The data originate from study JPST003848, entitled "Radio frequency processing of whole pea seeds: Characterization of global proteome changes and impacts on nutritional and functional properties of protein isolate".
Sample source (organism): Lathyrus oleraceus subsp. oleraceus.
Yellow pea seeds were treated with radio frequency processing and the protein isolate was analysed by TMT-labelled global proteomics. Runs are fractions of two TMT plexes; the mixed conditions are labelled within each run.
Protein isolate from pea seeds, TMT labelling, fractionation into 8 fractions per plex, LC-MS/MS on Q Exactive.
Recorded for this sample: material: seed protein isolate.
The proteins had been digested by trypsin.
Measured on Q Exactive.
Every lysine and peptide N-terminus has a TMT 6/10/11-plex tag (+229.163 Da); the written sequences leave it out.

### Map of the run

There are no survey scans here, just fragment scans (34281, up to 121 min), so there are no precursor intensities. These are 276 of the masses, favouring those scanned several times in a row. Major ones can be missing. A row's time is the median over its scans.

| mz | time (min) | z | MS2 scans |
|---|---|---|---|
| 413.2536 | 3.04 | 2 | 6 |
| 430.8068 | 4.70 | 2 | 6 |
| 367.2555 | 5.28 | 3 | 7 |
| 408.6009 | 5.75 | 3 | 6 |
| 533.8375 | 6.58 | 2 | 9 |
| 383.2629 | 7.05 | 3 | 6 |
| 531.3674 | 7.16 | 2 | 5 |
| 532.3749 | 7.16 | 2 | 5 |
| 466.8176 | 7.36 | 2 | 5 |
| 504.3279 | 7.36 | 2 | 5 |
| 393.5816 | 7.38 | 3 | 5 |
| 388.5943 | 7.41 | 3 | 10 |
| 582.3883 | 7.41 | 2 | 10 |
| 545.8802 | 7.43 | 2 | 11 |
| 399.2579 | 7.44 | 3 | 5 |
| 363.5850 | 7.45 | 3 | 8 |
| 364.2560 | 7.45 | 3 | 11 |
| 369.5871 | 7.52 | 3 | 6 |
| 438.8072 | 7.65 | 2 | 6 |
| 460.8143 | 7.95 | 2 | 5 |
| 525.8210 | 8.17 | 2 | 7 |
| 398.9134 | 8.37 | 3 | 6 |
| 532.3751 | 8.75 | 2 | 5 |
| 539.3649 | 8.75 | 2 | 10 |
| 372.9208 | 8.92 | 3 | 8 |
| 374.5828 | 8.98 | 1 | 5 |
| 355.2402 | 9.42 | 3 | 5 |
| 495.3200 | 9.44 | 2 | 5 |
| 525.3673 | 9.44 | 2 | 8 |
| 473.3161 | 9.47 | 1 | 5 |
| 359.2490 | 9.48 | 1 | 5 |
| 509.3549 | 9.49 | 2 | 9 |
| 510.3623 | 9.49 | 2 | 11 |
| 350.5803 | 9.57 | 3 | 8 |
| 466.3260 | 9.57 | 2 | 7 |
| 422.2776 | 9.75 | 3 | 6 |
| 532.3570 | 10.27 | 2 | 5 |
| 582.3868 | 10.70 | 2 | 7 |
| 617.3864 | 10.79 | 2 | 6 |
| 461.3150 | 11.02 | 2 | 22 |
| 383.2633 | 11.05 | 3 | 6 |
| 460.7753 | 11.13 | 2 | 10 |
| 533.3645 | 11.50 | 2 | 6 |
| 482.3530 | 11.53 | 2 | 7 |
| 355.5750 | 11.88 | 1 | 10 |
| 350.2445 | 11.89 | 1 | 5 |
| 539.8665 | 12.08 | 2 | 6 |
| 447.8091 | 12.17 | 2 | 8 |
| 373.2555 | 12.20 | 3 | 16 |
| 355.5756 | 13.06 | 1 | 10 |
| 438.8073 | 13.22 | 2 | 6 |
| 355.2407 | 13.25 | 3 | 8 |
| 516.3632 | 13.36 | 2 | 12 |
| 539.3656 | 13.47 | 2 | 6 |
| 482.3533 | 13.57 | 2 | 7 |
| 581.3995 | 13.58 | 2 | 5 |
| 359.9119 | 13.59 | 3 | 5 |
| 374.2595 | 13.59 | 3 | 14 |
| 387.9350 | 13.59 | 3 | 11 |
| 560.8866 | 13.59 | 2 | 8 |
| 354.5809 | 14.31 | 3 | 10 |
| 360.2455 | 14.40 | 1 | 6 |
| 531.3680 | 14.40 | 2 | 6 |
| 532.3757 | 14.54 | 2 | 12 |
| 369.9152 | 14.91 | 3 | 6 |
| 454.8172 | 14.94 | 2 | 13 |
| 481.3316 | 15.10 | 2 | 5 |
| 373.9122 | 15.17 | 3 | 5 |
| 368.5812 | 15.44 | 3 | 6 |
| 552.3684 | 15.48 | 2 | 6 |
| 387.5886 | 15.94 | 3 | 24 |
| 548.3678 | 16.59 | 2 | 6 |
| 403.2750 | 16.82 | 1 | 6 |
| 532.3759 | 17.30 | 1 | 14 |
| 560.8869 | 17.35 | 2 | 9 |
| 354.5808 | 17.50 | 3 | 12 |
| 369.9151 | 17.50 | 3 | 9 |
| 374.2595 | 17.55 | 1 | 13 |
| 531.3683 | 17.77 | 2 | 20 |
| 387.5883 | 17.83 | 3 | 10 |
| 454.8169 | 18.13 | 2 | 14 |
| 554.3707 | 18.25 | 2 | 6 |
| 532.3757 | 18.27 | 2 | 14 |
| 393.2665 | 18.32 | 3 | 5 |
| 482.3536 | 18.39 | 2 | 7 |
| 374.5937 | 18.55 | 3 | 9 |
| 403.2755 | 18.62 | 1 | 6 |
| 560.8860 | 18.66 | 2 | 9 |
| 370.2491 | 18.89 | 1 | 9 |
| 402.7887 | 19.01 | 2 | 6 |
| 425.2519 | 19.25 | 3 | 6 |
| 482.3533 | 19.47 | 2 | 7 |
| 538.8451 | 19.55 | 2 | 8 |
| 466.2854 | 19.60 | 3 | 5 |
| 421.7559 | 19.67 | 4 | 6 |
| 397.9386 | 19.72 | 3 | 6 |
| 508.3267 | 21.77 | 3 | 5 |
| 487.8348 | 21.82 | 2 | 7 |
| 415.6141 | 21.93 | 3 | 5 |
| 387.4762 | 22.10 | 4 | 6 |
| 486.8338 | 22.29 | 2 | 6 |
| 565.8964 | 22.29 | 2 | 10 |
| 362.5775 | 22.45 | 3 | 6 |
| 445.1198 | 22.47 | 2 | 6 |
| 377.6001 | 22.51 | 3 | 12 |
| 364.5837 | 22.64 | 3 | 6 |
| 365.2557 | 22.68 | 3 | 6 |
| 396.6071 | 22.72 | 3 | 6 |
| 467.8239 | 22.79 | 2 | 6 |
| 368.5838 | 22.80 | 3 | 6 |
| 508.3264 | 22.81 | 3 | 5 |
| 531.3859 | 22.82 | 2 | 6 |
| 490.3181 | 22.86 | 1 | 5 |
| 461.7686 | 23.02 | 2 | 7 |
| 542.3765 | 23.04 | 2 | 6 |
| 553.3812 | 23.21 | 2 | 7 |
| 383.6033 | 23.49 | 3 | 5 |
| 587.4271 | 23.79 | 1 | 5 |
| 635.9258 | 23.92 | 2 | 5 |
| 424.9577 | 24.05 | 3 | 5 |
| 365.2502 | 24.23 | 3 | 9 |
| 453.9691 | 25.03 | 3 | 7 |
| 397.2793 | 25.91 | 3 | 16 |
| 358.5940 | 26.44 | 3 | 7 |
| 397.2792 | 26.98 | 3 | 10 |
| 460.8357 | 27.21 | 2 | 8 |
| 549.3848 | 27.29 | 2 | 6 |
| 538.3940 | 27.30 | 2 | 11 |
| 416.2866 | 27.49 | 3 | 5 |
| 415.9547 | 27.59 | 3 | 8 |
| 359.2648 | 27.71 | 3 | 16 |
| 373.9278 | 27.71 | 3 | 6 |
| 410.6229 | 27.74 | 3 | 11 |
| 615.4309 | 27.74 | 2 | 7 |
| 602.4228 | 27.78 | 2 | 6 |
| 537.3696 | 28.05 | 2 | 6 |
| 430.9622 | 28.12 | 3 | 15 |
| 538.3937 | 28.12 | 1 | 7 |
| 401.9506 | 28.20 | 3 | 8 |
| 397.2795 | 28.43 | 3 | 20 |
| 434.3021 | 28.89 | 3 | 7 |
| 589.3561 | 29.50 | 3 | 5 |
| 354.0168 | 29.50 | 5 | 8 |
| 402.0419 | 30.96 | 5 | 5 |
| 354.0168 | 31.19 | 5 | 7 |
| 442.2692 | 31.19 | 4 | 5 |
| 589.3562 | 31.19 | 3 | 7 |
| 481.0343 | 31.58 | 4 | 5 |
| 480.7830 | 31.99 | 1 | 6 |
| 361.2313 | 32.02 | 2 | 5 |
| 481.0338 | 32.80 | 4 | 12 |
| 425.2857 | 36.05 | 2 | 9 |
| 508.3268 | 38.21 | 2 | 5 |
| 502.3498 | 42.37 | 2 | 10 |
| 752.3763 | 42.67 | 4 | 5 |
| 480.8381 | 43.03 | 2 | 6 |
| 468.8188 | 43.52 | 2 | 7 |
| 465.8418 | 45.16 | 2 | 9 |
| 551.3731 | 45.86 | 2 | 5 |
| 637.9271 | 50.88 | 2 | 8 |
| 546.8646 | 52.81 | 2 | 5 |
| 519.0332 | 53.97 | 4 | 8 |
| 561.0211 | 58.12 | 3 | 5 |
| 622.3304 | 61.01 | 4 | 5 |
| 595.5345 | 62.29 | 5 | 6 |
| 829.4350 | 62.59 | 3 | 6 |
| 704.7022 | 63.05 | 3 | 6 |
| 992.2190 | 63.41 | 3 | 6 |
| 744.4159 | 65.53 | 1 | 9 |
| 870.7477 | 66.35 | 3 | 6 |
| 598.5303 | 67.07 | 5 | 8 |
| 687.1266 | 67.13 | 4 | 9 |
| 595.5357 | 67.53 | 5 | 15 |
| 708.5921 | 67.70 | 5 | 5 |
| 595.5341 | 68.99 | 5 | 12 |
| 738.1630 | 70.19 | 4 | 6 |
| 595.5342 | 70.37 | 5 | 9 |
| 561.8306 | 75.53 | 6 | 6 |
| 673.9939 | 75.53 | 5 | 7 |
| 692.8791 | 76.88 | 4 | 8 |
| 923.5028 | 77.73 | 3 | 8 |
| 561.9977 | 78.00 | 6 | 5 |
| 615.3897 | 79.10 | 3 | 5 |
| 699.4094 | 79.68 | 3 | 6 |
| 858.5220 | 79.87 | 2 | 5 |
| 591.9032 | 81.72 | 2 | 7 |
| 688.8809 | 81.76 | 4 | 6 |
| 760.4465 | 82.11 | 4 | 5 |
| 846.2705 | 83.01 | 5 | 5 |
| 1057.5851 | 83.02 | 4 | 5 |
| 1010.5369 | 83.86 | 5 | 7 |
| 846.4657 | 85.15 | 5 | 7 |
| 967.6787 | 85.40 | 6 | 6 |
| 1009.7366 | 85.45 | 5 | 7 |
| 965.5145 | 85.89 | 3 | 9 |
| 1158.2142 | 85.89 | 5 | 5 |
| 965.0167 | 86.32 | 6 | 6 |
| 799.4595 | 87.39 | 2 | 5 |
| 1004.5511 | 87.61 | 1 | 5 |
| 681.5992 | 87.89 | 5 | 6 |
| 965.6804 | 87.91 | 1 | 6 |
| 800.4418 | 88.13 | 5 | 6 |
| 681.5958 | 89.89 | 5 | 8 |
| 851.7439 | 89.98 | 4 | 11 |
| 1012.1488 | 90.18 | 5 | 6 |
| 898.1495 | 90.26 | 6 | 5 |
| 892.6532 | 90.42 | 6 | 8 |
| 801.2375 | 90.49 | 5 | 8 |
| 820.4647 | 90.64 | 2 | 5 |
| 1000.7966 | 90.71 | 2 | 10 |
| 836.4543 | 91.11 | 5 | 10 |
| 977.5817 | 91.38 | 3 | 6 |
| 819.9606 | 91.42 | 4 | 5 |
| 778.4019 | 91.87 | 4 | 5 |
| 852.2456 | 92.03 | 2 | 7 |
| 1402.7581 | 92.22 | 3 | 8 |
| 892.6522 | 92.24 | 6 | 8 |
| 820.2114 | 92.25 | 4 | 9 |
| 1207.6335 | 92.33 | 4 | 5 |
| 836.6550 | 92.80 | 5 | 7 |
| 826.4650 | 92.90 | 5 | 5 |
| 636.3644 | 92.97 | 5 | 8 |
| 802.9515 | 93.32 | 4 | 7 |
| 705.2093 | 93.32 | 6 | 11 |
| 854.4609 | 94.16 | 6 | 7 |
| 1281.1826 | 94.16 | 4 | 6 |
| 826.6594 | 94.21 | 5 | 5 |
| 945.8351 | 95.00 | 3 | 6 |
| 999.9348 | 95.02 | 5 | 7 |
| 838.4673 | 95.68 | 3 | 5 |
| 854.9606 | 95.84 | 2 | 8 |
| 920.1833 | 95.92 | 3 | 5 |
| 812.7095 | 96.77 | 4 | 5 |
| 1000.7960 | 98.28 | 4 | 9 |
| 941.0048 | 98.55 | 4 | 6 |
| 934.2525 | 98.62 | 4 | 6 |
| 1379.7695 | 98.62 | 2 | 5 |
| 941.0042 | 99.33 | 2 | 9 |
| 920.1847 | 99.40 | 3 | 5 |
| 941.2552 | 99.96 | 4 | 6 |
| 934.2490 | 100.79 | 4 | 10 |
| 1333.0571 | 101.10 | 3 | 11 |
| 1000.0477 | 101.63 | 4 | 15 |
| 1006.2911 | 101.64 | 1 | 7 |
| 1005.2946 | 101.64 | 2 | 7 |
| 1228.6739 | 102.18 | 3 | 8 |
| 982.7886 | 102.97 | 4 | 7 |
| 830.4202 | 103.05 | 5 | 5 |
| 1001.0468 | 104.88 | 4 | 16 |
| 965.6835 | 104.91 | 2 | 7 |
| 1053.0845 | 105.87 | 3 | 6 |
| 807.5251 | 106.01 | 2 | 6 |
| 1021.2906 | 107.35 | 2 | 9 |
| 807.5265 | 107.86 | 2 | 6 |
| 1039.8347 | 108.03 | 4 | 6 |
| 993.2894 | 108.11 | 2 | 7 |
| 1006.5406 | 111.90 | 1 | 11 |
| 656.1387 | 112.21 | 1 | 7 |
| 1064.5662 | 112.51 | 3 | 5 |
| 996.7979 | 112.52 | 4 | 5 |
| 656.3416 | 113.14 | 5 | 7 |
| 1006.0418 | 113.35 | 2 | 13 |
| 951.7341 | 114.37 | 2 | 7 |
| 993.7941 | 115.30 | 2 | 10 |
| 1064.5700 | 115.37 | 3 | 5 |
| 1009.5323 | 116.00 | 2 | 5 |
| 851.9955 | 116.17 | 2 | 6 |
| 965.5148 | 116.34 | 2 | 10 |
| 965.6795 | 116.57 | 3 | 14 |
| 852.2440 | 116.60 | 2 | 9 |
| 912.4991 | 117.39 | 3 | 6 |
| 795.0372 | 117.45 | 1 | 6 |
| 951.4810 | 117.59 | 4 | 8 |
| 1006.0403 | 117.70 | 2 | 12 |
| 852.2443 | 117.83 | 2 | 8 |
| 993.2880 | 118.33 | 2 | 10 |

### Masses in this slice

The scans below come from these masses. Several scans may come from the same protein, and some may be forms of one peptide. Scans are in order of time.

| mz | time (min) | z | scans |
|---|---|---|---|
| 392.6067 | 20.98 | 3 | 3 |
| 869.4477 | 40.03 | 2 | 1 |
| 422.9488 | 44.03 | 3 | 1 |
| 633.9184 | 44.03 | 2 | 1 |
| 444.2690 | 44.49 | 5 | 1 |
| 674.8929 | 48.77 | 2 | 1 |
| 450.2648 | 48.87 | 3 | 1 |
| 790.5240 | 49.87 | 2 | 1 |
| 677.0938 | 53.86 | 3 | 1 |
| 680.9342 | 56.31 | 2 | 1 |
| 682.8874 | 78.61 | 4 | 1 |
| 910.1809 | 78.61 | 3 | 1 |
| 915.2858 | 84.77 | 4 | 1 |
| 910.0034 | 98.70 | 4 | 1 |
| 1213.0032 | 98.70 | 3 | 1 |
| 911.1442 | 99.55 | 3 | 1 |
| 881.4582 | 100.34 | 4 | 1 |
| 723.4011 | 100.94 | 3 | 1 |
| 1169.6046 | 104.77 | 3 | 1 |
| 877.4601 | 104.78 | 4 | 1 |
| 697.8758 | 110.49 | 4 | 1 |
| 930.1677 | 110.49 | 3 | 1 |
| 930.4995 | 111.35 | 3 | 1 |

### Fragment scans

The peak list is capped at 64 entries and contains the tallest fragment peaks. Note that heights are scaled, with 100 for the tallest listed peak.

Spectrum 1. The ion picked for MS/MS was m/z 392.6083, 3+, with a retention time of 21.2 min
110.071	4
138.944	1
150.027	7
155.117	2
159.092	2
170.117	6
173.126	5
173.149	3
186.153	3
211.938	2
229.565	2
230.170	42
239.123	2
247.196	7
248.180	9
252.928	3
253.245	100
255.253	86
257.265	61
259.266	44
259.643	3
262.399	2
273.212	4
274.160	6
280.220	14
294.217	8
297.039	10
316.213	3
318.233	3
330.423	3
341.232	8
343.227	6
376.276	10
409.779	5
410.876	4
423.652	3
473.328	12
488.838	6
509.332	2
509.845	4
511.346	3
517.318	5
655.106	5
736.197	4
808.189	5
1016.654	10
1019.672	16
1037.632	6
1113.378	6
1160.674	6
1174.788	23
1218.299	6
Plausible peptides: unknown

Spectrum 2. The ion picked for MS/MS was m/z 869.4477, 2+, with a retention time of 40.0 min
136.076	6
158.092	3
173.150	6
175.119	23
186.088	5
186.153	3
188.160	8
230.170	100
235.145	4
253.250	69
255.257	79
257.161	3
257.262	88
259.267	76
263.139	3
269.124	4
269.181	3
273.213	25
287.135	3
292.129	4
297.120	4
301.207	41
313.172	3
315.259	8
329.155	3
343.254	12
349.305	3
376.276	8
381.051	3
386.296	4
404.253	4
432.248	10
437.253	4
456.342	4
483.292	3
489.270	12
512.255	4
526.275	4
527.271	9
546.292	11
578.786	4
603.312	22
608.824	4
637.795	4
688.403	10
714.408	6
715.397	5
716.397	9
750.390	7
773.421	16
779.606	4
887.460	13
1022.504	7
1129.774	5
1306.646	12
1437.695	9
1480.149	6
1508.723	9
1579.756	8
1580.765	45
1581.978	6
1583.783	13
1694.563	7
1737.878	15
Plausible peptides: {"AMGGGIGNTGQQYVR": 0.99}
Source protein: Dehydrin (KIW84_011009, A0A9D4YMF5)
Fragment matches: 136.076 = immonium Y, 158.092 = y1-NH3+, 175.119 = y1+, 230.170 = intact tag, 257.161 = y2-NH3+, 269.124 = internal-TGQ-H2O, 273.213 = a1+, 287.135 = internal-TGQ, 301.207 = b1+, 404.253 = a2+, 432.248 = b2+, 437.253 = y3+, 489.270 = b3+, 546.292 = b4+, 603.312 = b5+, 688.403 = a6+, 716.397 = b6+, 750.390 = y6+, 773.421 = b7+, 887.460 = b8+, 1022.504 = y9+, 1306.646 = y13+, 1437.695 = y14+

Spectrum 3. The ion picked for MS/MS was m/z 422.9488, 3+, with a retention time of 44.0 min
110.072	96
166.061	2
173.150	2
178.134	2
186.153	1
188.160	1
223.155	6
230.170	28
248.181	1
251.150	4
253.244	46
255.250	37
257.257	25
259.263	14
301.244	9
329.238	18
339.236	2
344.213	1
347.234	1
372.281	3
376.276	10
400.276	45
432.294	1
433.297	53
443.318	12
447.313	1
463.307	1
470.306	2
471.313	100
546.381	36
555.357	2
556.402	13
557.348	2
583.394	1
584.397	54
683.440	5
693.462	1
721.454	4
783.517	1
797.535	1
Plausible peptides: {"QILHGLK": 0.30}
Source protein: mitogen-activated protein kinase kinase kinase (KIW84_053930, A0A9D5AGV6), if the peptide is right
Fragment matches: 110.072 = immonium H, 223.155 = internal-LH-CO, 230.170 = intact tag, 251.150 = internal-LH, 376.276 = y1+, 443.318 = a2+, 471.313 = b2+, 546.381 = y3+, 556.402 = a3+, 584.397 = b3+, 683.440 = y4+, 693.462 = a4+, 721.454 = b4+

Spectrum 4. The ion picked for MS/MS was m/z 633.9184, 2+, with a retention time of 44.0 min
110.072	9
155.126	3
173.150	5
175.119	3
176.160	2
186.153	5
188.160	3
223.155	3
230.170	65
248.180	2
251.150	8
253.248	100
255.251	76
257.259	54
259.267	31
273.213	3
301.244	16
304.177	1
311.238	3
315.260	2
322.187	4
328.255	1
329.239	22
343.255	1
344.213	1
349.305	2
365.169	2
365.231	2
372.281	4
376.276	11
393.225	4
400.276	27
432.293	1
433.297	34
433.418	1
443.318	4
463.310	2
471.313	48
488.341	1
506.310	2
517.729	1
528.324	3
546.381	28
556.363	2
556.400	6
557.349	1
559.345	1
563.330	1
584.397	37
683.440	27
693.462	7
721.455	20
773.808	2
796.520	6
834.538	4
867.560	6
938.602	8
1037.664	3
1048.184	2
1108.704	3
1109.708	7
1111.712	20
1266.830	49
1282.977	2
Plausible peptides: {"QILHLGK": 0.25, "QILHGLK": 0.10}
Two adjacent residues could be the other way round.
Fragment matches, taking the likeliest candidate: 110.072 = immonium H, 230.170 = intact tag, 376.276 = y1+, 433.297 = y2+, 443.318 = a2+, 471.313 = b2+, 546.381 = y3+, 556.400 = a3+, 584.397 = b3+, 683.440 = y4+, 693.462 = a4+, 721.455 = b4+, 796.520 = y5+, 834.538 = b5+, 1266.830 = precursor+

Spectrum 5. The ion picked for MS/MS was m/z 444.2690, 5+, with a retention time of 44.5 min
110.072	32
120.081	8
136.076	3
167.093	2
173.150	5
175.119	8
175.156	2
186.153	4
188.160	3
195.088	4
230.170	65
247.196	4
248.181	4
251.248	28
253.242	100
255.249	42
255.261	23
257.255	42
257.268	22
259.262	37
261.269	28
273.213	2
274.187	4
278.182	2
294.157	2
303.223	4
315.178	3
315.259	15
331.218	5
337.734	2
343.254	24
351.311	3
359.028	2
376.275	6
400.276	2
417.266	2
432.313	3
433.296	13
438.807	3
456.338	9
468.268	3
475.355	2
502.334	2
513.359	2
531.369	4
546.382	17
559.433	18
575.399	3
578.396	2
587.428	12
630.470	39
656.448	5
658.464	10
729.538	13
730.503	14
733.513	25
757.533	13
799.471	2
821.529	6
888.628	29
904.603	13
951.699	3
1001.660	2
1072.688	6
Plausible peptides: {"KAVFPAHLQGELGHVR": 0.70}
Source protein: Uncharacterized protein (KIW84_058437, A0A9D4X7D9), if the peptide is right
Fragment matches: 110.072 = immonium H, 120.081 = immonium F, 175.119 = y1+, 230.170 = intact tag, 274.187 = y2+, 294.157 = internal-GHV, 468.268 = y4+, 559.433 = a1+, 587.428 = b1+, 630.470 = a2+, 658.464 = b2+, 729.538 = a3+, 757.533 = b3+, 904.603 = b4+, 1001.660 = b5+, 1072.688 = b6+

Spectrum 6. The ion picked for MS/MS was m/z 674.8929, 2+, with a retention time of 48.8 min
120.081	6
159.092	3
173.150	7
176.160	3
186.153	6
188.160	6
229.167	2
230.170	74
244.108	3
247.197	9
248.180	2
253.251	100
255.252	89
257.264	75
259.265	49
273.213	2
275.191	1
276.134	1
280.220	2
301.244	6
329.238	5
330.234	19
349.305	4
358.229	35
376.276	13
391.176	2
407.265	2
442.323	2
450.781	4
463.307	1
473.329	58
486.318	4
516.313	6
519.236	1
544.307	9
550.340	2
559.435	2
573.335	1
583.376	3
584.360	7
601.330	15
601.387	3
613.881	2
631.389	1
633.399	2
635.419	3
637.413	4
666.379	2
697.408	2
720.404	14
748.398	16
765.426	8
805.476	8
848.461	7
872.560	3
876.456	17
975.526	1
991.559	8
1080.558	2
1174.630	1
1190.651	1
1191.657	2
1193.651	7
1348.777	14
Plausible peptides: {"QWGFQPK": 0.99}
Source protein: N-acyl-aliphatic-L-amino acid amidohydrolase (KIW84_063188, A0A9D5A6G7)
Fragment matches: 120.081 = immonium F, 159.092 = immonium W, 230.170 = intact tag, 330.234 = a1+, 358.229 = b1+, 376.276 = y1+, 391.176 = internal-WGF, 473.329 = y2+, 516.313 = a2+, 519.236 = internal-WGFQ, 544.307 = b2+, 573.335 = a3+, 583.376 = y3-H2O+, 584.360 = y3-NH3+, 601.330 = b3+, 601.387 = y3+, 666.379 = precursor-NH3++, 720.404 = a4+, 748.398 = b4+, 805.476 = y5+, 848.461 = a5+, 876.456 = b5+, 991.559 = y6+, 1348.777 = precursor+

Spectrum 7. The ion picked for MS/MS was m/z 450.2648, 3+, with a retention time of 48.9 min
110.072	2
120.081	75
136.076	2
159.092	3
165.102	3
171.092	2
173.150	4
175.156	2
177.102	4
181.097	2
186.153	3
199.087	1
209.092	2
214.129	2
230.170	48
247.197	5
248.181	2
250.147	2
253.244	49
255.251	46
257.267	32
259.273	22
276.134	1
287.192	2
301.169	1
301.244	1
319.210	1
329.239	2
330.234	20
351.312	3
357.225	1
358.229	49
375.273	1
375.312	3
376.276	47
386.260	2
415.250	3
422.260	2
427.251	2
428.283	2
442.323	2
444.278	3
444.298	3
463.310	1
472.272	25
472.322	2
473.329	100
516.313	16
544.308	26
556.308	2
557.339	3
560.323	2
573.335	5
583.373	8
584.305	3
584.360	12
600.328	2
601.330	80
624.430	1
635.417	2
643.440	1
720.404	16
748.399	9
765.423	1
Same neutral mass as scan 6, in a different charge state and at about the same time. Recurring here: scan 6's b1+, b2+, b3+, b4+, y1+ and y2+.
Plausible peptides: {"QWGFQPK": 0.98}
Source protein: N-acyl-aliphatic-L-amino acid amidohydrolase (KIW84_063188, A0A9D5A6G7)
Fragment matches: 120.081 = immonium F, 159.092 = immonium W, 230.170 = intact tag, 276.134 = internal-FQ, 330.234 = a1+, 358.229 = b1+, 376.276 = y1+, 473.329 = y2+, 516.313 = a2+, 544.308 = b2+, 573.335 = a3+, 583.373 = y3-H2O+, 584.305 = b3-NH3+, 584.360 = y3-NH3+, 601.330 = b3+, 720.404 = a4+, 748.399 = b4+

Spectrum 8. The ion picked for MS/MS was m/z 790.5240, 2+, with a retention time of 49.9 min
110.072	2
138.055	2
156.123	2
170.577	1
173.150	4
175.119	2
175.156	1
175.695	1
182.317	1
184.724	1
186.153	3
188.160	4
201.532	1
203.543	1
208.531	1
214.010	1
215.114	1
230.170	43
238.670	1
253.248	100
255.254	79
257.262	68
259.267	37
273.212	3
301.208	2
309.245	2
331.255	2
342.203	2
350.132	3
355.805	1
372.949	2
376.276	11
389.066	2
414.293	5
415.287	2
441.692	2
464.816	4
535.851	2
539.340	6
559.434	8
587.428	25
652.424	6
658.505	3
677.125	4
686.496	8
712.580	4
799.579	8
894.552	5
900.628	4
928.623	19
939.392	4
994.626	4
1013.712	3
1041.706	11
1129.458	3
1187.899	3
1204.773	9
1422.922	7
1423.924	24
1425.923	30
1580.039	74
Plausible peptides: {"KVLELYK": 0.99}
Source protein: glutathione transferase (KIW84_020470, A0A9D4Y5S3)
Fragment matches: 230.170 = intact tag, 376.276 = y1+, 464.816 = b4++, 539.340 = y2+, 559.434 = a1+, 587.428 = b1+, 652.424 = y3+, 658.505 = a2+, 686.496 = b2+, 799.579 = b3+, 894.552 = y5+, 900.628 = a4+, 928.623 = b4+, 1013.712 = a5+, 1041.706 = b5+, 1204.773 = b6+, 1580.039 = precursor+

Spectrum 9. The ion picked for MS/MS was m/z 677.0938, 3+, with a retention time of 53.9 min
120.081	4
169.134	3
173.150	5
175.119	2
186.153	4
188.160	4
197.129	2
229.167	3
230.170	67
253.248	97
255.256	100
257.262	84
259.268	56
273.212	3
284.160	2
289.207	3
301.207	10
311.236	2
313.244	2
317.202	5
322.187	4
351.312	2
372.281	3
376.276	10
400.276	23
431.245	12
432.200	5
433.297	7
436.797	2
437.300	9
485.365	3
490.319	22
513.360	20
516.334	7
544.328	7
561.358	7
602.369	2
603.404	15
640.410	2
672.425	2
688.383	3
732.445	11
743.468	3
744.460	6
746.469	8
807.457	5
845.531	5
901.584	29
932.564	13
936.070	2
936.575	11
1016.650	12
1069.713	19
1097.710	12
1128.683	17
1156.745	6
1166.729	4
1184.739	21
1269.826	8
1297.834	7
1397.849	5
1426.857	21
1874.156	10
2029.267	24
Plausible peptides: {"SNLKPVSLELGGK": 0.99}
Source protein: Aldehyde dehydrogenase 1 (KIW84_011059, A0A9D4YQ55)
Fragment matches: 230.170 = intact tag, 284.160 = internal-PVS, 289.207 = a1+, 317.202 = b1+, 376.276 = y1+, 431.245 = b2+, 433.297 = y2+, 490.319 = y3+, 516.334 = a3+, 544.328 = b3+, 603.404 = y4+, 640.410 = b8-H2O++, 732.445 = y5+, 743.468 = y10++, 845.531 = y6+, 901.584 = b4+, 932.564 = y7+, 1069.713 = a6+, 1097.710 = b6+, 1128.683 = y9+, 1156.745 = a7+, 1166.729 = b7-H2O+, 1184.739 = b7+, 1269.826 = a8+, 1297.834 = b8+, 1426.857 = b9+, 2029.267 = precursor+

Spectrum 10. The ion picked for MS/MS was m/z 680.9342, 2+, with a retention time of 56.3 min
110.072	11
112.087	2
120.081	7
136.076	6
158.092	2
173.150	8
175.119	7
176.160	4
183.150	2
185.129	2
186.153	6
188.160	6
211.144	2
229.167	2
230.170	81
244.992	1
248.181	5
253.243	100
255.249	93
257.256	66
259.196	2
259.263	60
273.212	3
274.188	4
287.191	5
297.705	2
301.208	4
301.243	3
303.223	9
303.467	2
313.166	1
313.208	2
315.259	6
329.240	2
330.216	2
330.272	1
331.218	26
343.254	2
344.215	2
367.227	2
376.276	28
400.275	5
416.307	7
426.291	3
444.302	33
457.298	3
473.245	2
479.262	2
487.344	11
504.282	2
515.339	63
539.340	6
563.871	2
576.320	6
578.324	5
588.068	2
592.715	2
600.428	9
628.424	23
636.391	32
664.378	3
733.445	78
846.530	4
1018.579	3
Plausible peptides: {"TIALPPYK": 0.99}
Source protein: Uncharacterized protein (KIW84_073348, A0A9D4ZYU8)
Fragment matches: 136.076 = immonium Y, 230.170 = intact tag, 303.223 = a1+, 331.218 = b1+, 367.227 = y4++, 376.276 = y1+, 416.307 = a2+, 426.291 = b2-H2O+, 444.302 = b2+, 487.344 = a3+, 515.339 = b3+, 539.340 = y2+, 600.428 = a4+, 628.424 = b4+, 636.391 = y3+, 733.445 = y4+, 846.530 = y5+

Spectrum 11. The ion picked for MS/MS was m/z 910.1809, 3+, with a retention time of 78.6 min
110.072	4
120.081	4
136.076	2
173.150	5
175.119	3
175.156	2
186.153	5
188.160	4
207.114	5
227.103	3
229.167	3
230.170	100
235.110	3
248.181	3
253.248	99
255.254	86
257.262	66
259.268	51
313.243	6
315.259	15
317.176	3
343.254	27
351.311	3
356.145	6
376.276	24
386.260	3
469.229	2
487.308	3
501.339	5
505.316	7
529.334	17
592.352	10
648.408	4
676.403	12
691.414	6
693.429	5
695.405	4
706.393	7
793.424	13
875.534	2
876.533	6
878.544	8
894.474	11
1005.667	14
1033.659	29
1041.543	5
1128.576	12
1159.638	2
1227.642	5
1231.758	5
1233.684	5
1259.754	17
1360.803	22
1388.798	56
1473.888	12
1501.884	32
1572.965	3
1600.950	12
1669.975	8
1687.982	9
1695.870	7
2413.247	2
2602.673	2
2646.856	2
Plausible peptides: {"LWFKPEELVSFTSNSEK": 0.99}
Source protein: Nucleoside diphosphate kinase (ndpk, Q9SP13)
Fragment matches: 120.081 = immonium F, 230.170 = intact tag, 315.259 = a1+, 343.254 = b1+, 356.145 = internal-PEE, 376.276 = y1+, 469.229 = internal-PEEL, 487.308 = y2-H2O+, 501.339 = a2+, 505.316 = y2+, 529.334 = b2+, 592.352 = y3+, 648.408 = a3+, 676.403 = b3+, 691.414 = internal-WFK, 706.393 = y4+, 793.424 = y5+, 894.474 = y6+, 1005.667 = a4+, 1033.659 = b4+, 1041.543 = y7+, 1128.576 = y8+, 1227.642 = y9+, 1231.758 = a6+, 1259.754 = b6+, 1360.803 = a7+, 1388.798 = b7+, 1473.888 = a8+, 1501.884 = b8+, 1572.965 = a9+, 1600.950 = b9+, 1669.975 = b10-H2O+, 1687.982 = b10+, 1695.870 = y13+

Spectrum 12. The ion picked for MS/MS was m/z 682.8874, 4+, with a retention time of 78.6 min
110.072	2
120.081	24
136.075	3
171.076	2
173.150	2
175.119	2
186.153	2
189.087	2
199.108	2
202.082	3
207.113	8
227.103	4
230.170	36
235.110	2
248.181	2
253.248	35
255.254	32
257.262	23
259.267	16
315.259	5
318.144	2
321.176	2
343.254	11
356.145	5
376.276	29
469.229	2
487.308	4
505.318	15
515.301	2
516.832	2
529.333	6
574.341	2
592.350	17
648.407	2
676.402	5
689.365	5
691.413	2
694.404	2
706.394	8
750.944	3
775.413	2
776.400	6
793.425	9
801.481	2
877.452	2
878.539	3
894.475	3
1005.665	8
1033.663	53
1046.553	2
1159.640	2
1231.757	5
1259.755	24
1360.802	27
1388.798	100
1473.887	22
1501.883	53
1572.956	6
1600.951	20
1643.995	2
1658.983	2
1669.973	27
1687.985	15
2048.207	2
The same neutral mass as scan 11, at another charge and at about the same time. The peaks in common include that scan's b9+, b10+, y1+, y2+, y3+, y4+, y5+ and y6+.
Plausible peptides: {"LWFKPEELVSFTSNSEK": 0.99}
Source protein: Nucleoside diphosphate kinase (ndpk, Q9SP13)
Fragment matches: 120.081 = immonium F, 171.076 = internal-TS-H2O, 189.087 = internal-TS, 199.108 = internal-PE-CO, 202.082 = internal-SN, 207.113 = internal-SF-CO, 227.103 = internal-PE, 230.170 = intact tag, 235.110 = internal-SF, 315.259 = a1+, 343.254 = b1+, 356.145 = internal-PEE, 376.276 = y1+, 469.229 = internal-PEEL, 487.308 = y2-H2O+, 505.318 = y2+, 529.333 = b2+, 574.341 = y3-H2O+, 592.350 = y3+, 648.407 = a3+, 676.402 = b3+, 689.365 = y4-NH3+, 691.413 = internal-WFK, 706.394 = y4+, 775.413 = y5-H2O+, 776.400 = y5-NH3+, 793.425 = y5+, 877.452 = y6-NH3+, 894.475 = y6+, 1005.665 = a4+, 1033.663 = b4+, 1231.757 = a6+, 1259.755 = b6+, 1360.802 = a7+, 1388.798 = b7+, 1473.887 = a8+, 1501.883 = b8+, 1572.956 = a9+, 1600.951 = b9+, 1669.973 = b10-H2O+, 1687.985 = b10+

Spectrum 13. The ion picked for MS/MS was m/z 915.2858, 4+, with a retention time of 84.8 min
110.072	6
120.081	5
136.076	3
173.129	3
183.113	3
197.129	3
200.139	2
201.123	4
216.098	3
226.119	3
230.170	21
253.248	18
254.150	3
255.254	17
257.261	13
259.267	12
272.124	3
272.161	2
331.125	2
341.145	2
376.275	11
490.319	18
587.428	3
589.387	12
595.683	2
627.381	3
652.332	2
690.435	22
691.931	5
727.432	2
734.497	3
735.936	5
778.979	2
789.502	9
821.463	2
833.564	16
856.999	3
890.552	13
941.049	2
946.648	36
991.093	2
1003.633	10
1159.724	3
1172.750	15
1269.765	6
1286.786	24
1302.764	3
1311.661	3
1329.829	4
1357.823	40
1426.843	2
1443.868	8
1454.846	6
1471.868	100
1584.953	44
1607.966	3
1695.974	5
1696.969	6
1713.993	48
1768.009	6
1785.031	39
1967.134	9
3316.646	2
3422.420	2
Plausible peptides: {"KFVLPENANIEAISAISQDGVLTVTVNK": 0.99}
Source protein: 17.1 kDa class II heat shock protein (HSP17.7, P19242)
Fragment matches: 120.081 = immonium F, 173.129 = internal-IS-CO, 183.113 = internal-IS-H2O, 201.123 = internal-IS, 216.098 = internal-SQ, 230.170 = intact tag, 254.150 = internal-AIS-H2O, 272.124 = internal-DGV, 272.161 = internal-AIS, 331.125 = internal-SQD, 341.145 = internal-PEN, 376.275 = y1+, 490.319 = y2+, 587.428 = b1+, 589.387 = y3+, 690.435 = y4+, 727.432 = b9-H2O++, 734.497 = b2+, 789.502 = y5+, 833.564 = b3+, 890.552 = y6+, 941.049 = b13-NH3++, 946.648 = b4+, 1003.633 = y7+, 1159.724 = y9+, 1172.750 = b6+, 1269.765 = b7-NH3+, 1286.786 = b7+, 1329.829 = a8+, 1357.823 = b8+, 1443.868 = a9+, 1454.846 = b9-NH3+, 1471.868 = b9+, 1584.953 = b10+, 1695.974 = b11-H2O+, 1696.969 = b11-NH3+, 1713.993 = b11+, 1768.009 = b12-NH3+, 1785.031 = b12+, 1967.134 = b14-H2O+

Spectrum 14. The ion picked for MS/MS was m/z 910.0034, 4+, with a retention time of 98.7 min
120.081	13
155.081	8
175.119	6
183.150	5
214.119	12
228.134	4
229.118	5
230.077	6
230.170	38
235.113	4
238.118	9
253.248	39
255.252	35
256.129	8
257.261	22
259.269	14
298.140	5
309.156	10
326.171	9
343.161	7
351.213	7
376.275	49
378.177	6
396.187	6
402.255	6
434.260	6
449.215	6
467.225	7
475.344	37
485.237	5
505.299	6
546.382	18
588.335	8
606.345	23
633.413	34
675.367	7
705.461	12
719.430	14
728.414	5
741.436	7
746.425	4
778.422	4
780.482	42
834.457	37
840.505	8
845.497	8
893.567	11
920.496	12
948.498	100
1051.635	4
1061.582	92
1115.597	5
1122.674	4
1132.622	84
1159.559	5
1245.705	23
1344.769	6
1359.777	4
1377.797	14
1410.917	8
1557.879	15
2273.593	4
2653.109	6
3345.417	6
Plausible peptides: {"GFATIDNLALVNVEGTGMAGVPGTASAIFSAVK": 0.99}
Source protein: Bifunctional aspartokinase/homoserine dehydrogenase 1 (KIW84_071920, A0A9D4ZWH6)
Fragment matches: 120.081 = immonium F, 155.081 = internal-PG, 214.119 = internal-VN, 228.134 = internal-NL, 229.118 = internal-ID, 230.077 = internal-DN, 230.170 = intact tag, 238.118 = internal-PGT-H2O, 256.129 = internal-PGT, 343.161 = internal-IDN, 376.275 = y1+, 434.260 = b2+, 475.344 = y2+, 485.237 = internal-PGTASA, 505.299 = b3+, 546.382 = y3+, 588.335 = b4-H2O+, 606.345 = b4+, 633.413 = y4+, 719.430 = b5+, 780.482 = y5+, 834.457 = b6+, 893.567 = y6+, 948.498 = b7+, 1051.635 = y8+, 1061.582 = b8+, 1115.597 = b9-NH3+, 1122.674 = y9+, 1132.622 = b9+, 1245.705 = b10+, 1344.769 = b11+, 1359.777 = y12-H2O+, 1377.797 = y12+, 1557.879 = b13+

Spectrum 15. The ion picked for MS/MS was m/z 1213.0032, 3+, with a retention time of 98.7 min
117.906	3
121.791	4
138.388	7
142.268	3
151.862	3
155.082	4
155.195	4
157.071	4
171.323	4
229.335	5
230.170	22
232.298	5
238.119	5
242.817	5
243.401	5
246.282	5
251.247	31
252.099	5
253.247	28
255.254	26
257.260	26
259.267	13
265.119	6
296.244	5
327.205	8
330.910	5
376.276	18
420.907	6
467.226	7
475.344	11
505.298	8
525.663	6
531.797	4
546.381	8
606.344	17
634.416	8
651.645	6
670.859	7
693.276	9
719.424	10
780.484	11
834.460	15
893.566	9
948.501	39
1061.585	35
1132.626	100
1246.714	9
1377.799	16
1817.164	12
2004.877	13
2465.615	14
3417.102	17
Same neutral mass as scan 14, at another charge and at about the same time. The peaks in common include that scan's b8+, b9+, y1+, y2+, y3+, y5+, y6+ and y12+.
Plausible peptides: {"GFATIDNLALVNVEGTGMAGVPGTASAIFSAVK": 0.90}
Source protein: Bifunctional aspartokinase/homoserine dehydrogenase 1 (KIW84_071920, A0A9D4ZWH6)
Fragment matches: 155.082 = internal-PG, 230.170 = intact tag, 327.205 = internal-LVN, 376.276 = y1+, 475.344 = y2+, 505.298 = b3+, 546.381 = y3+, 606.344 = b4+, 719.424 = b5+, 780.484 = y5+, 834.460 = b6+, 893.566 = y6+, 948.501 = b7+, 1061.585 = b8+, 1132.626 = b9+, 1377.799 = y12+

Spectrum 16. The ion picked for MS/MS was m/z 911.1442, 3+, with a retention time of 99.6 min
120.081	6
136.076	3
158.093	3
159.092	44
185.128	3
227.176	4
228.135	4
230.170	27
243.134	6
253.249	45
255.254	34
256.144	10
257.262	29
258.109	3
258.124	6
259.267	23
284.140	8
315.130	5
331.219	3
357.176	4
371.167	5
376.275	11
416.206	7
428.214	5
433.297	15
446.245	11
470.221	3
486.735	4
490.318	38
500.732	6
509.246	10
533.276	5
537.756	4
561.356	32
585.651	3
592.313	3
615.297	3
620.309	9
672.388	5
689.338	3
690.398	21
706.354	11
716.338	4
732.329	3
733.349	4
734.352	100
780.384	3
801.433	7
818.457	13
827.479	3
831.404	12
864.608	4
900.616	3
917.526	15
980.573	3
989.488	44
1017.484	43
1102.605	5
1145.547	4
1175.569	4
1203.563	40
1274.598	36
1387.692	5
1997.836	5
Plausible peptides: {"TDSSNPWWALLENAVQEAGGK": 0.99}
Source protein: N-acyl-aliphatic-L-amino acid amidohydrolase (KIW84_063188, A0A9D5A6G7)
Fragment matches: 159.092 = immonium W, 185.128 = internal-AL, 227.176 = internal-LL, 228.135 = internal-VQ, 230.170 = intact tag, 243.134 = internal-LE, 256.144 = internal-PW-CO, 258.109 = internal-QE, 258.124 = internal-WA, 284.140 = internal-PW, 315.130 = internal-ENA, 331.219 = b1+, 357.176 = internal-LEN, 376.275 = y1+, 428.214 = internal-LENA, 433.297 = y2+, 446.245 = b2+, 470.221 = internal-PWW, 490.318 = y3+, 533.276 = b3+, 561.356 = y4+, 592.313 = a4+, 620.309 = b4+, 672.388 = y5-H2O+, 690.398 = y5+, 706.354 = a5+, 716.338 = b5-H2O+, 734.352 = b5+, 801.433 = y6-NH3+, 818.457 = y6+, 831.404 = b6+, 917.526 = y7+, 989.488 = a7+, 1017.484 = b7+, 1102.605 = y9+, 1175.569 = a8+, 1203.563 = b8+, 1274.598 = b9+, 1387.692 = b10+

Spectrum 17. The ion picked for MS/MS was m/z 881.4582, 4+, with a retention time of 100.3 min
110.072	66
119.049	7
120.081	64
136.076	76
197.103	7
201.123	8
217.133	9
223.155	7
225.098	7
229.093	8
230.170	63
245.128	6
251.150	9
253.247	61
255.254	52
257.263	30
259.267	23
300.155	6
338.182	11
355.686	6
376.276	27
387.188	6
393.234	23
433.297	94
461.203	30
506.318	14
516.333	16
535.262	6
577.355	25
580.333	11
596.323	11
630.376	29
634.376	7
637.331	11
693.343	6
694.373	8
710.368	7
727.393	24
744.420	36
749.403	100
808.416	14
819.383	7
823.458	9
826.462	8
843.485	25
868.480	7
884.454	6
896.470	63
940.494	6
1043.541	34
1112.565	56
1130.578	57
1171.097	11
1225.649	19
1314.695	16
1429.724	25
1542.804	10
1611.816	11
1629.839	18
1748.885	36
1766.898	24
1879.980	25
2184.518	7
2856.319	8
Plausible peptides: {"YLAGDFFSLADLSHLPFTDYIVNNM[Oxidation]GK": 0.99}
Source protein: glutathione transferase (KIW84_020470, A0A9D4Y5S3)
Fragment matches: 110.072 = immonium H, 120.081 = immonium F, 136.076 = immonium Y, 197.103 = internal-SH-CO, 201.123 = internal-SL, 217.133 = internal-PF-CO, 223.155 = internal-HL-CO, 225.098 = internal-SH, 229.093 = internal-NN, 230.170 = intact tag, 245.128 = internal-PF, 251.150 = internal-HL, 300.155 = internal-LAD, 338.182 = internal-LSH, 376.276 = y1+, 387.188 = internal-SLAD, 393.234 = b1+, 433.297 = y2+, 461.203 = internal-PFTD, 506.318 = b2+, 516.333 = y3-CH4SO+, 577.355 = b3+, 580.333 = y3+, 630.376 = y4-CH4SO+, 634.376 = b4+, 694.373 = y4+, 744.420 = y5-CH4SO+, 749.403 = b5+, 808.416 = y5+, 843.485 = y6-CH4SO+, 868.480 = a6+, 896.470 = b6+, 940.494 = b15++, 1043.541 = b7+, 1112.565 = b8-H2O+, 1130.578 = b8+, 1225.649 = b9-H2O+, 1314.695 = b10+, 1429.724 = b11+, 1542.804 = b12+, 1611.816 = b13-H2O+, 1629.839 = b13+, 1748.885 = b14-H2O+, 1766.898 = b14+, 1879.980 = b15+

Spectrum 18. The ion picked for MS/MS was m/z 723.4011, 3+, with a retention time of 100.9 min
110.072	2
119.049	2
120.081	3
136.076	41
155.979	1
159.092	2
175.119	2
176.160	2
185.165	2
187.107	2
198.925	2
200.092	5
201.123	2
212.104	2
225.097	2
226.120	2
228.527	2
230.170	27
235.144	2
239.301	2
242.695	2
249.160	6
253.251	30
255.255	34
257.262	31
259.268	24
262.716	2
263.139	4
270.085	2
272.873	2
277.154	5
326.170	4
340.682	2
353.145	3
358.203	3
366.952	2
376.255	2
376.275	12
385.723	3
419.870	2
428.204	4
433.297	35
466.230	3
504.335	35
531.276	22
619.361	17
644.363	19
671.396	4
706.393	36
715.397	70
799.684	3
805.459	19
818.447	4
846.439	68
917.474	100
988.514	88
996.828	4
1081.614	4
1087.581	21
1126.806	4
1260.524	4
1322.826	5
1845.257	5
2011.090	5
Plausible peptides: {"WDIAMAAVYLVSDAGK": 0.99}
Source protein: 2,4-dienoyl-CoA reductase [(3E)-enoyl-CoA-producing] (KIW84_044281, A0A9D5AV80)
Fragment matches: 136.076 = immonium Y, 159.092 = immonium W, 187.107 = internal-VS, 230.170 = intact tag, 235.144 = internal-VY-CO, 249.160 = internal-YL-CO, 263.139 = internal-VY, 277.154 = internal-YL, 376.275 = y1+, 433.297 = y2+, 504.335 = y3+, 531.276 = b2+, 619.361 = y4+, 644.363 = b3+, 706.393 = y5+, 715.397 = b4+, 805.459 = y6+, 818.447 = a5+, 846.439 = b5+, 917.474 = b6+, 988.514 = b7+, 1081.614 = y8+, 1087.581 = b8+

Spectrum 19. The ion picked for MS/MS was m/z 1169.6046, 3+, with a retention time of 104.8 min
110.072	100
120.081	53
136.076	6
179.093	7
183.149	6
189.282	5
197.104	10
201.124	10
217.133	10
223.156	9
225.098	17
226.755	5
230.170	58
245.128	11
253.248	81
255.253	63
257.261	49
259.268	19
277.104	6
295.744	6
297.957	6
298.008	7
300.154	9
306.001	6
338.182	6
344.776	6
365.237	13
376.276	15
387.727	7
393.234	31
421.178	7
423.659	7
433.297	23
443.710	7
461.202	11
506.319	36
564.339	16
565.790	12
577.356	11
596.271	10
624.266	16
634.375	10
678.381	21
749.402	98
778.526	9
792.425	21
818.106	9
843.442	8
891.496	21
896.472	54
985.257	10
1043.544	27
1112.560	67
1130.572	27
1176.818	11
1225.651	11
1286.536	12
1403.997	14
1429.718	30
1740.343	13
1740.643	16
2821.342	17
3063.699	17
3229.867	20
Relative to scan 17, this peptide measures about 16.01 Da lighter. Shared peaks include that scan's b4+, b5+, b6+, b7+, b8+, b11+, y1+ and y2+.
Plausible peptides: {"YLAGDFFSLADLSHLPFTDYIVNNMGK": 0.99}
Source protein: glutathione transferase (KIW84_020470, A0A9D4Y5S3)
Fragment matches: 110.072 = immonium H, 120.081 = immonium F, 136.076 = immonium Y, 197.104 = internal-SH-CO, 201.124 = internal-SL, 217.133 = internal-PF-CO, 225.098 = internal-SH, 230.170 = intact tag, 245.128 = internal-PF, 300.154 = internal-LAD, 338.182 = internal-LSH, 365.237 = a1+, 376.276 = y1+, 393.234 = b1+, 433.297 = y2+, 461.202 = internal-PFTD, 506.319 = b2+, 564.339 = y3+, 577.356 = b3+, 624.266 = internal-PFTDY, 634.375 = b4+, 678.381 = y4+, 749.402 = b5+, 792.425 = y5+, 891.496 = y6+, 896.472 = b6+, 1043.544 = b7+, 1112.560 = b8-H2O+, 1130.572 = b8+, 1225.651 = b9-H2O+, 1429.718 = b11+

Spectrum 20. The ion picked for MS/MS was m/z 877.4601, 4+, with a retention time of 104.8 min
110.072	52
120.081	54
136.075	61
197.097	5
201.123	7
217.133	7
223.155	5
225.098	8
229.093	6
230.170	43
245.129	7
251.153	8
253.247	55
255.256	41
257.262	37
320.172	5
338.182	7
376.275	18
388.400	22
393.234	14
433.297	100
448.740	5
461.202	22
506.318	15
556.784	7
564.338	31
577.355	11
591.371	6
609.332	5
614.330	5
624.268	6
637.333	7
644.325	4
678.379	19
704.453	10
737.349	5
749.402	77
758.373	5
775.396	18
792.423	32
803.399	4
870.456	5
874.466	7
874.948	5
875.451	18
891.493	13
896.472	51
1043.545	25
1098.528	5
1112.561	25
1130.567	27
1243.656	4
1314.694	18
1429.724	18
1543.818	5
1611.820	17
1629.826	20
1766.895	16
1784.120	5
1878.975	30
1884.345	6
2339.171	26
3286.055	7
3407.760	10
Same neutral mass as scan 19, at another charge and at about the same time. Shared peaks include scan 19's b8+, b11+, y1+, y2+, y3+, y4+, y5+ and y6+.
Plausible peptides: {"YLAGDFFSLADLSHLPFTDYIVNNMGK": 0.99}
Source protein: glutathione transferase (KIW84_020470, A0A9D4Y5S3)
Fragment matches: 110.072 = immonium H, 120.081 = immonium F, 136.075 = immonium Y, 201.123 = internal-SL, 217.133 = internal-PF-CO, 223.155 = internal-HL-CO, 225.098 = internal-SH, 229.093 = internal-NN, 230.170 = intact tag, 245.129 = internal-PF, 251.153 = internal-HL, 320.172 = internal-LSH-H2O, 338.182 = internal-LSH, 376.275 = y1+, 393.234 = b1+, 433.297 = y2+, 461.202 = internal-PFTD, 506.318 = b2+, 564.338 = y3+, 577.355 = b3+, 624.268 = internal-PFTDY, 678.379 = y4+, 737.349 = internal-PFTDYI, 749.402 = b5+, 775.396 = y5-NH3+, 792.423 = y5+, 874.466 = y6-NH3+, 874.948 = b14-H2O++, 891.493 = y6+, 896.472 = b6+, 1043.545 = b7+, 1112.561 = b8-H2O+, 1130.567 = b8+, 1243.656 = b9+, 1314.694 = b10+, 1429.724 = b11+, 1611.820 = b13-H2O+, 1629.826 = b13+, 1766.895 = b14+

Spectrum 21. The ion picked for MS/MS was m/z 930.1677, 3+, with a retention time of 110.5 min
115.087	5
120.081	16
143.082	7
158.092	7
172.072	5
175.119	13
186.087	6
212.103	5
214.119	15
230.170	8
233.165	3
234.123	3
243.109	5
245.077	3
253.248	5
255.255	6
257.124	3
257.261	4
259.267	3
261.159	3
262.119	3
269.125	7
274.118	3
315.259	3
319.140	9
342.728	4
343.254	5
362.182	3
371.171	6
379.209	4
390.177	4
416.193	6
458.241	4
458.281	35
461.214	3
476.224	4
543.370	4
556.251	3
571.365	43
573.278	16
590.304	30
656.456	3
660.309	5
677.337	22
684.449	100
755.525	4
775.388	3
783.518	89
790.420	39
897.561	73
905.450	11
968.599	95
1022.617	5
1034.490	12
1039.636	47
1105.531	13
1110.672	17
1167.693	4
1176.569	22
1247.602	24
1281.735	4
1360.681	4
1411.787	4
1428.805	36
Plausible peptides: {"IDILVNAAAGNFLAAAEDLSPNGFR": 0.99}
Source protein: 2,4-dienoyl-CoA reductase [(3E)-enoyl-CoA-producing] (KIW84_044281, A0A9D5AV80)
Fragment matches: 115.087 = internal-AA-CO, 120.081 = immonium F, 143.082 = internal-AA, 158.092 = y1-NH3+, 172.072 = internal-GN, 175.119 = y1+, 186.087 = internal-NA, 212.103 = internal-PN, 214.119 = internal-VN, 230.170 = intact tag, 233.165 = internal-FL-CO, 234.123 = internal-NF-CO, 243.109 = internal-AGN, 245.077 = internal-ED, 257.124 = internal-NAA, 261.159 = internal-FL, 262.119 = internal-NF, 269.125 = internal-PNG, 315.259 = a1+, 319.140 = internal-GNF, 343.254 = b1+, 362.182 = y3-NH3+, 379.209 = y3+, 390.177 = internal-AGNF, 416.193 = internal-PNGF, 458.281 = b2+, 476.224 = y4-NH3+, 543.370 = a3+, 571.365 = b3+, 573.278 = y5-NH3+, 590.304 = y5+, 656.456 = a4+, 660.309 = y6-NH3+, 677.337 = y6+, 684.449 = b4+, 755.525 = a5+, 783.518 = b5+, 790.420 = y7+, 897.561 = b6+, 905.450 = y8+, 968.599 = b7+, 1022.617 = b8-NH3+, 1034.490 = y9+, 1039.636 = b8+, 1105.531 = y10+, 1110.672 = b9+, 1167.693 = b10+, 1176.569 = y11+, 1247.602 = y12+, 1281.735 = b11+, 1360.681 = y13+, 1411.787 = b12-NH3+, 1428.805 = b12+

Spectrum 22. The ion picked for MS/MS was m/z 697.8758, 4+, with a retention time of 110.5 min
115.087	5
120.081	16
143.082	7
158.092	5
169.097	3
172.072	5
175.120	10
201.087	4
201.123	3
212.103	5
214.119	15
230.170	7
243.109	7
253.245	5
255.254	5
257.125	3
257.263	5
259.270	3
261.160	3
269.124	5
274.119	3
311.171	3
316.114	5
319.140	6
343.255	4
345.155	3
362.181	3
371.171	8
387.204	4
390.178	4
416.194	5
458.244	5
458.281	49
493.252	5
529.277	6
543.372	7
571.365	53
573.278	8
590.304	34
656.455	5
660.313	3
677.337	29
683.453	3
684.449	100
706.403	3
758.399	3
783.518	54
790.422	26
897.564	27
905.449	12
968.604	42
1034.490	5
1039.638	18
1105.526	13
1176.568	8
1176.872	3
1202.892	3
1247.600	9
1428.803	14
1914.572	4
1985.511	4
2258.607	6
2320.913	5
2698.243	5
Same neutral mass as scan 21, at another charge and at about the same time. Shared peaks include scan 21's y5+, y6+, y7+, y8+, y9+, y10+, y11+ and y12+.
Plausible peptides: {"IDILVNAAAGNFLAAAEDLSPNGFR": 0.99}
Source protein: 2,4-dienoyl-CoA reductase [(3E)-enoyl-CoA-producing] (KIW84_044281, A0A9D5AV80)
Fragment matches: 115.087 = internal-AA-CO, 120.081 = immonium F, 143.082 = internal-AA, 158.092 = y1-NH3+, 172.072 = internal-GN, 175.120 = y1+, 201.087 = internal-AE, 201.123 = internal-LS, 212.103 = internal-PN, 214.119 = internal-VN, 230.170 = intact tag, 243.109 = internal-AGN, 257.125 = internal-NAA, 261.160 = internal-FL, 269.124 = internal-PNG, 316.114 = internal-AED, 319.140 = internal-GNF, 343.255 = b1+, 362.181 = y3-NH3+, 387.204 = y7-NH3++, 390.178 = internal-AGNF, 416.194 = internal-PNGF, 458.281 = b2+, 493.252 = y4+, 543.372 = a3+, 571.365 = b3+, 573.278 = y5-NH3+, 590.304 = y5+, 656.455 = a4+, 660.313 = y6-NH3+, 677.337 = y6+, 684.449 = b4+, 783.518 = b5+, 790.422 = y7+, 897.564 = b6+, 905.449 = y8+, 968.604 = b7+, 1034.490 = y9+, 1039.638 = b8+, 1105.526 = y10+, 1176.568 = y11+, 1247.600 = y12+, 1428.803 = b12+

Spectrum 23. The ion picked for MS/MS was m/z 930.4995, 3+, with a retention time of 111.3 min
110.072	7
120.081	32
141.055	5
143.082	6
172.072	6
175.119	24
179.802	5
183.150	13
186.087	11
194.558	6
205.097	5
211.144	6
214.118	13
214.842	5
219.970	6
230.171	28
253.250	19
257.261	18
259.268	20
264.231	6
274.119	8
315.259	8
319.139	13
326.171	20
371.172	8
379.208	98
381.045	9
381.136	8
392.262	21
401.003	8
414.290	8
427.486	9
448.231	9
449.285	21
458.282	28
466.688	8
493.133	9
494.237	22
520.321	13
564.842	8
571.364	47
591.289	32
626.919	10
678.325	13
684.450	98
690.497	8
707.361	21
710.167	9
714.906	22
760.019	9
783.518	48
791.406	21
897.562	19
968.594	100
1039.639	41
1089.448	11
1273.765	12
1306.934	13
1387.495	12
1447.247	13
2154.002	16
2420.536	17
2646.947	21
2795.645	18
Compared with scan 21, this peptide measures about 1.00 Da heavier. The peaks in common include scan 21's b3+, b4+, b5+, b6+, b7+, b8+, y1+ and y3+. Shifted by that mass: scan 21's y5+ to 591.289, y6+ to 678.325, y7+ to 791.406.
Plausible peptides: {"IDILVNAAAGNFLAAAEDLSPN[Deamidated]GFR": 0.99}
Source protein: 2,4-dienoyl-CoA reductase [(3E)-enoyl-CoA-producing] (KIW84_044281, A0A9D5AV80)
Fragment matches: 120.081 = immonium F, 143.082 = internal-AA, 172.072 = internal-GN, 175.119 = y1+, 186.087 = internal-NA, 205.097 = internal-GF, 214.118 = internal-VN, 230.171 = intact tag, 315.259 = a1+, 319.139 = internal-GNF, 379.208 = y3+, 458.282 = b2+, 494.237 = y4+, 571.364 = b3+, 591.289 = y5+, 678.325 = y6+, 684.450 = b4+, 783.518 = b5+, 791.406 = y7+, 897.562 = b6+, 968.594 = b7+, 1039.639 = b8+

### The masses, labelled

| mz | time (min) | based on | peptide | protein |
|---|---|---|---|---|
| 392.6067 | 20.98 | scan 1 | unassigned | - |
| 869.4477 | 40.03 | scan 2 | AMGGGIGNTGQQYVR | Dehydrin (A0A9D4YMF5) |
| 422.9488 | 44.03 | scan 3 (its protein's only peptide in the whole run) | QILHGLK (only a guess) | mitogen-activated protein kinase kinase kinase (A0A9D5AGV6), if the peptide is right (rests on one peptide) |
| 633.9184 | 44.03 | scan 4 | QILHLGK (only a guess) | - |
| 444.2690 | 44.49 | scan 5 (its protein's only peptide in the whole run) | KAVFPAHLQGELGHVR (uncertain) | Uncharacterized protein (A0A9D4X7D9), if the peptide is right (rests on one peptide) |
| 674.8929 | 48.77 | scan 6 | QWGFQPK | N-acyl-aliphatic-L-amino acid amidohydrolase (A0A9D5A6G7) |
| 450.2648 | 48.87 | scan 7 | QWGFQPK | N-acyl-aliphatic-L-amino acid amidohydrolase (A0A9D5A6G7) |
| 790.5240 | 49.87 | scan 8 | KVLELYK | glutathione transferase (A0A9D4Y5S3) |
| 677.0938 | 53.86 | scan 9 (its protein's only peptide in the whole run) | SNLKPVSLELGGK | Aldehyde dehydrogenase 1 (A0A9D4YQ55) (rests on one peptide) |
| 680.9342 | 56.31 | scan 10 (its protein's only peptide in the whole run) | TIALPPYK | Uncharacterized protein (A0A9D4ZYU8) (rests on one peptide) |
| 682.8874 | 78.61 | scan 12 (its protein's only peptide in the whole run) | LWFKPEELVSFTSNSEK | ndpk (rests on one peptide) |
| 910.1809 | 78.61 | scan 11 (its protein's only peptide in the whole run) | LWFKPEELVSFTSNSEK | ndpk (rests on one peptide) |
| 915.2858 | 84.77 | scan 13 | KFVLPENANIEAISAISQDGVLTVTVNK | HSP17.7 |
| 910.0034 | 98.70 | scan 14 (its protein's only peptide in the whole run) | GFATIDNLALVNVEGTGMAGVPGTASAIFSAVK | Bifunctional aspartokinase/homoserine dehydrogenase 1 (A0A9D4ZWH6) (rests on one peptide) |
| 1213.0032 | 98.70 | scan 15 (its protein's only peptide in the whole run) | GFATIDNLALVNVEGTGMAGVPGTASAIFSAVK | Bifunctional aspartokinase/homoserine dehydrogenase 1 (A0A9D4ZWH6) (rests on one peptide) |
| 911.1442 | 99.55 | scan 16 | TDSSNPWWALLENAVQEAGGK | N-acyl-aliphatic-L-amino acid amidohydrolase (A0A9D5A6G7) |
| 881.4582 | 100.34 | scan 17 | YLAGDFFSLADLSHLPFTDYIVNNM[Oxidation]GK | glutathione transferase (A0A9D4Y5S3) |
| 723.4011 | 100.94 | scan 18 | WDIAMAAVYLVSDAGK | 2,4-dienoyl-CoA reductase [(3E)-enoyl-CoA-producing] (A0A9D5AV80) |
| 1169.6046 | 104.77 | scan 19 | YLAGDFFSLADLSHLPFTDYIVNNMGK | glutathione transferase (A0A9D4Y5S3) |
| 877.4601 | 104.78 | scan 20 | YLAGDFFSLADLSHLPFTDYIVNNMGK | glutathione transferase (A0A9D4Y5S3) |
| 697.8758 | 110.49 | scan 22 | IDILVNAAAGNFLAAAEDLSPNGFR | 2,4-dienoyl-CoA reductase [(3E)-enoyl-CoA-producing] (A0A9D5AV80) |
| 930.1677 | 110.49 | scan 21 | IDILVNAAAGNFLAAAEDLSPNGFR | 2,4-dienoyl-CoA reductase [(3E)-enoyl-CoA-producing] (A0A9D5AV80) |
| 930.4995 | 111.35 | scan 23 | IDILVNAAAGNFLAAAEDLSPN[Deamidated]GFR | 2,4-dienoyl-CoA reductase [(3E)-enoyl-CoA-producing] (A0A9D5AV80) |

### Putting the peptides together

- Scans 6, 7 and 16: 2 peptides of N-acyl-aliphatic-L-amino acid amidohydrolase (KIW84_063188, A0A9D5A6G7). These scans cover residues 150-156 and 351-371 of its 449 residues.
- Scans 8, 17, 19 and 20: 2 peptides of glutathione transferase (KIW84_020470, A0A9D4Y5S3). These scans cover residues 156-182 and 207-213 of its 216 residues.
- Scans 18, 21, 22 and 23: 2 peptides of 2,4-dienoyl-CoA reductase [(3E)-enoyl-CoA-producing] (KIW84_044281, A0A9D5AV80). These scans cover residues 90-114 and 233-248 of its 297 residues.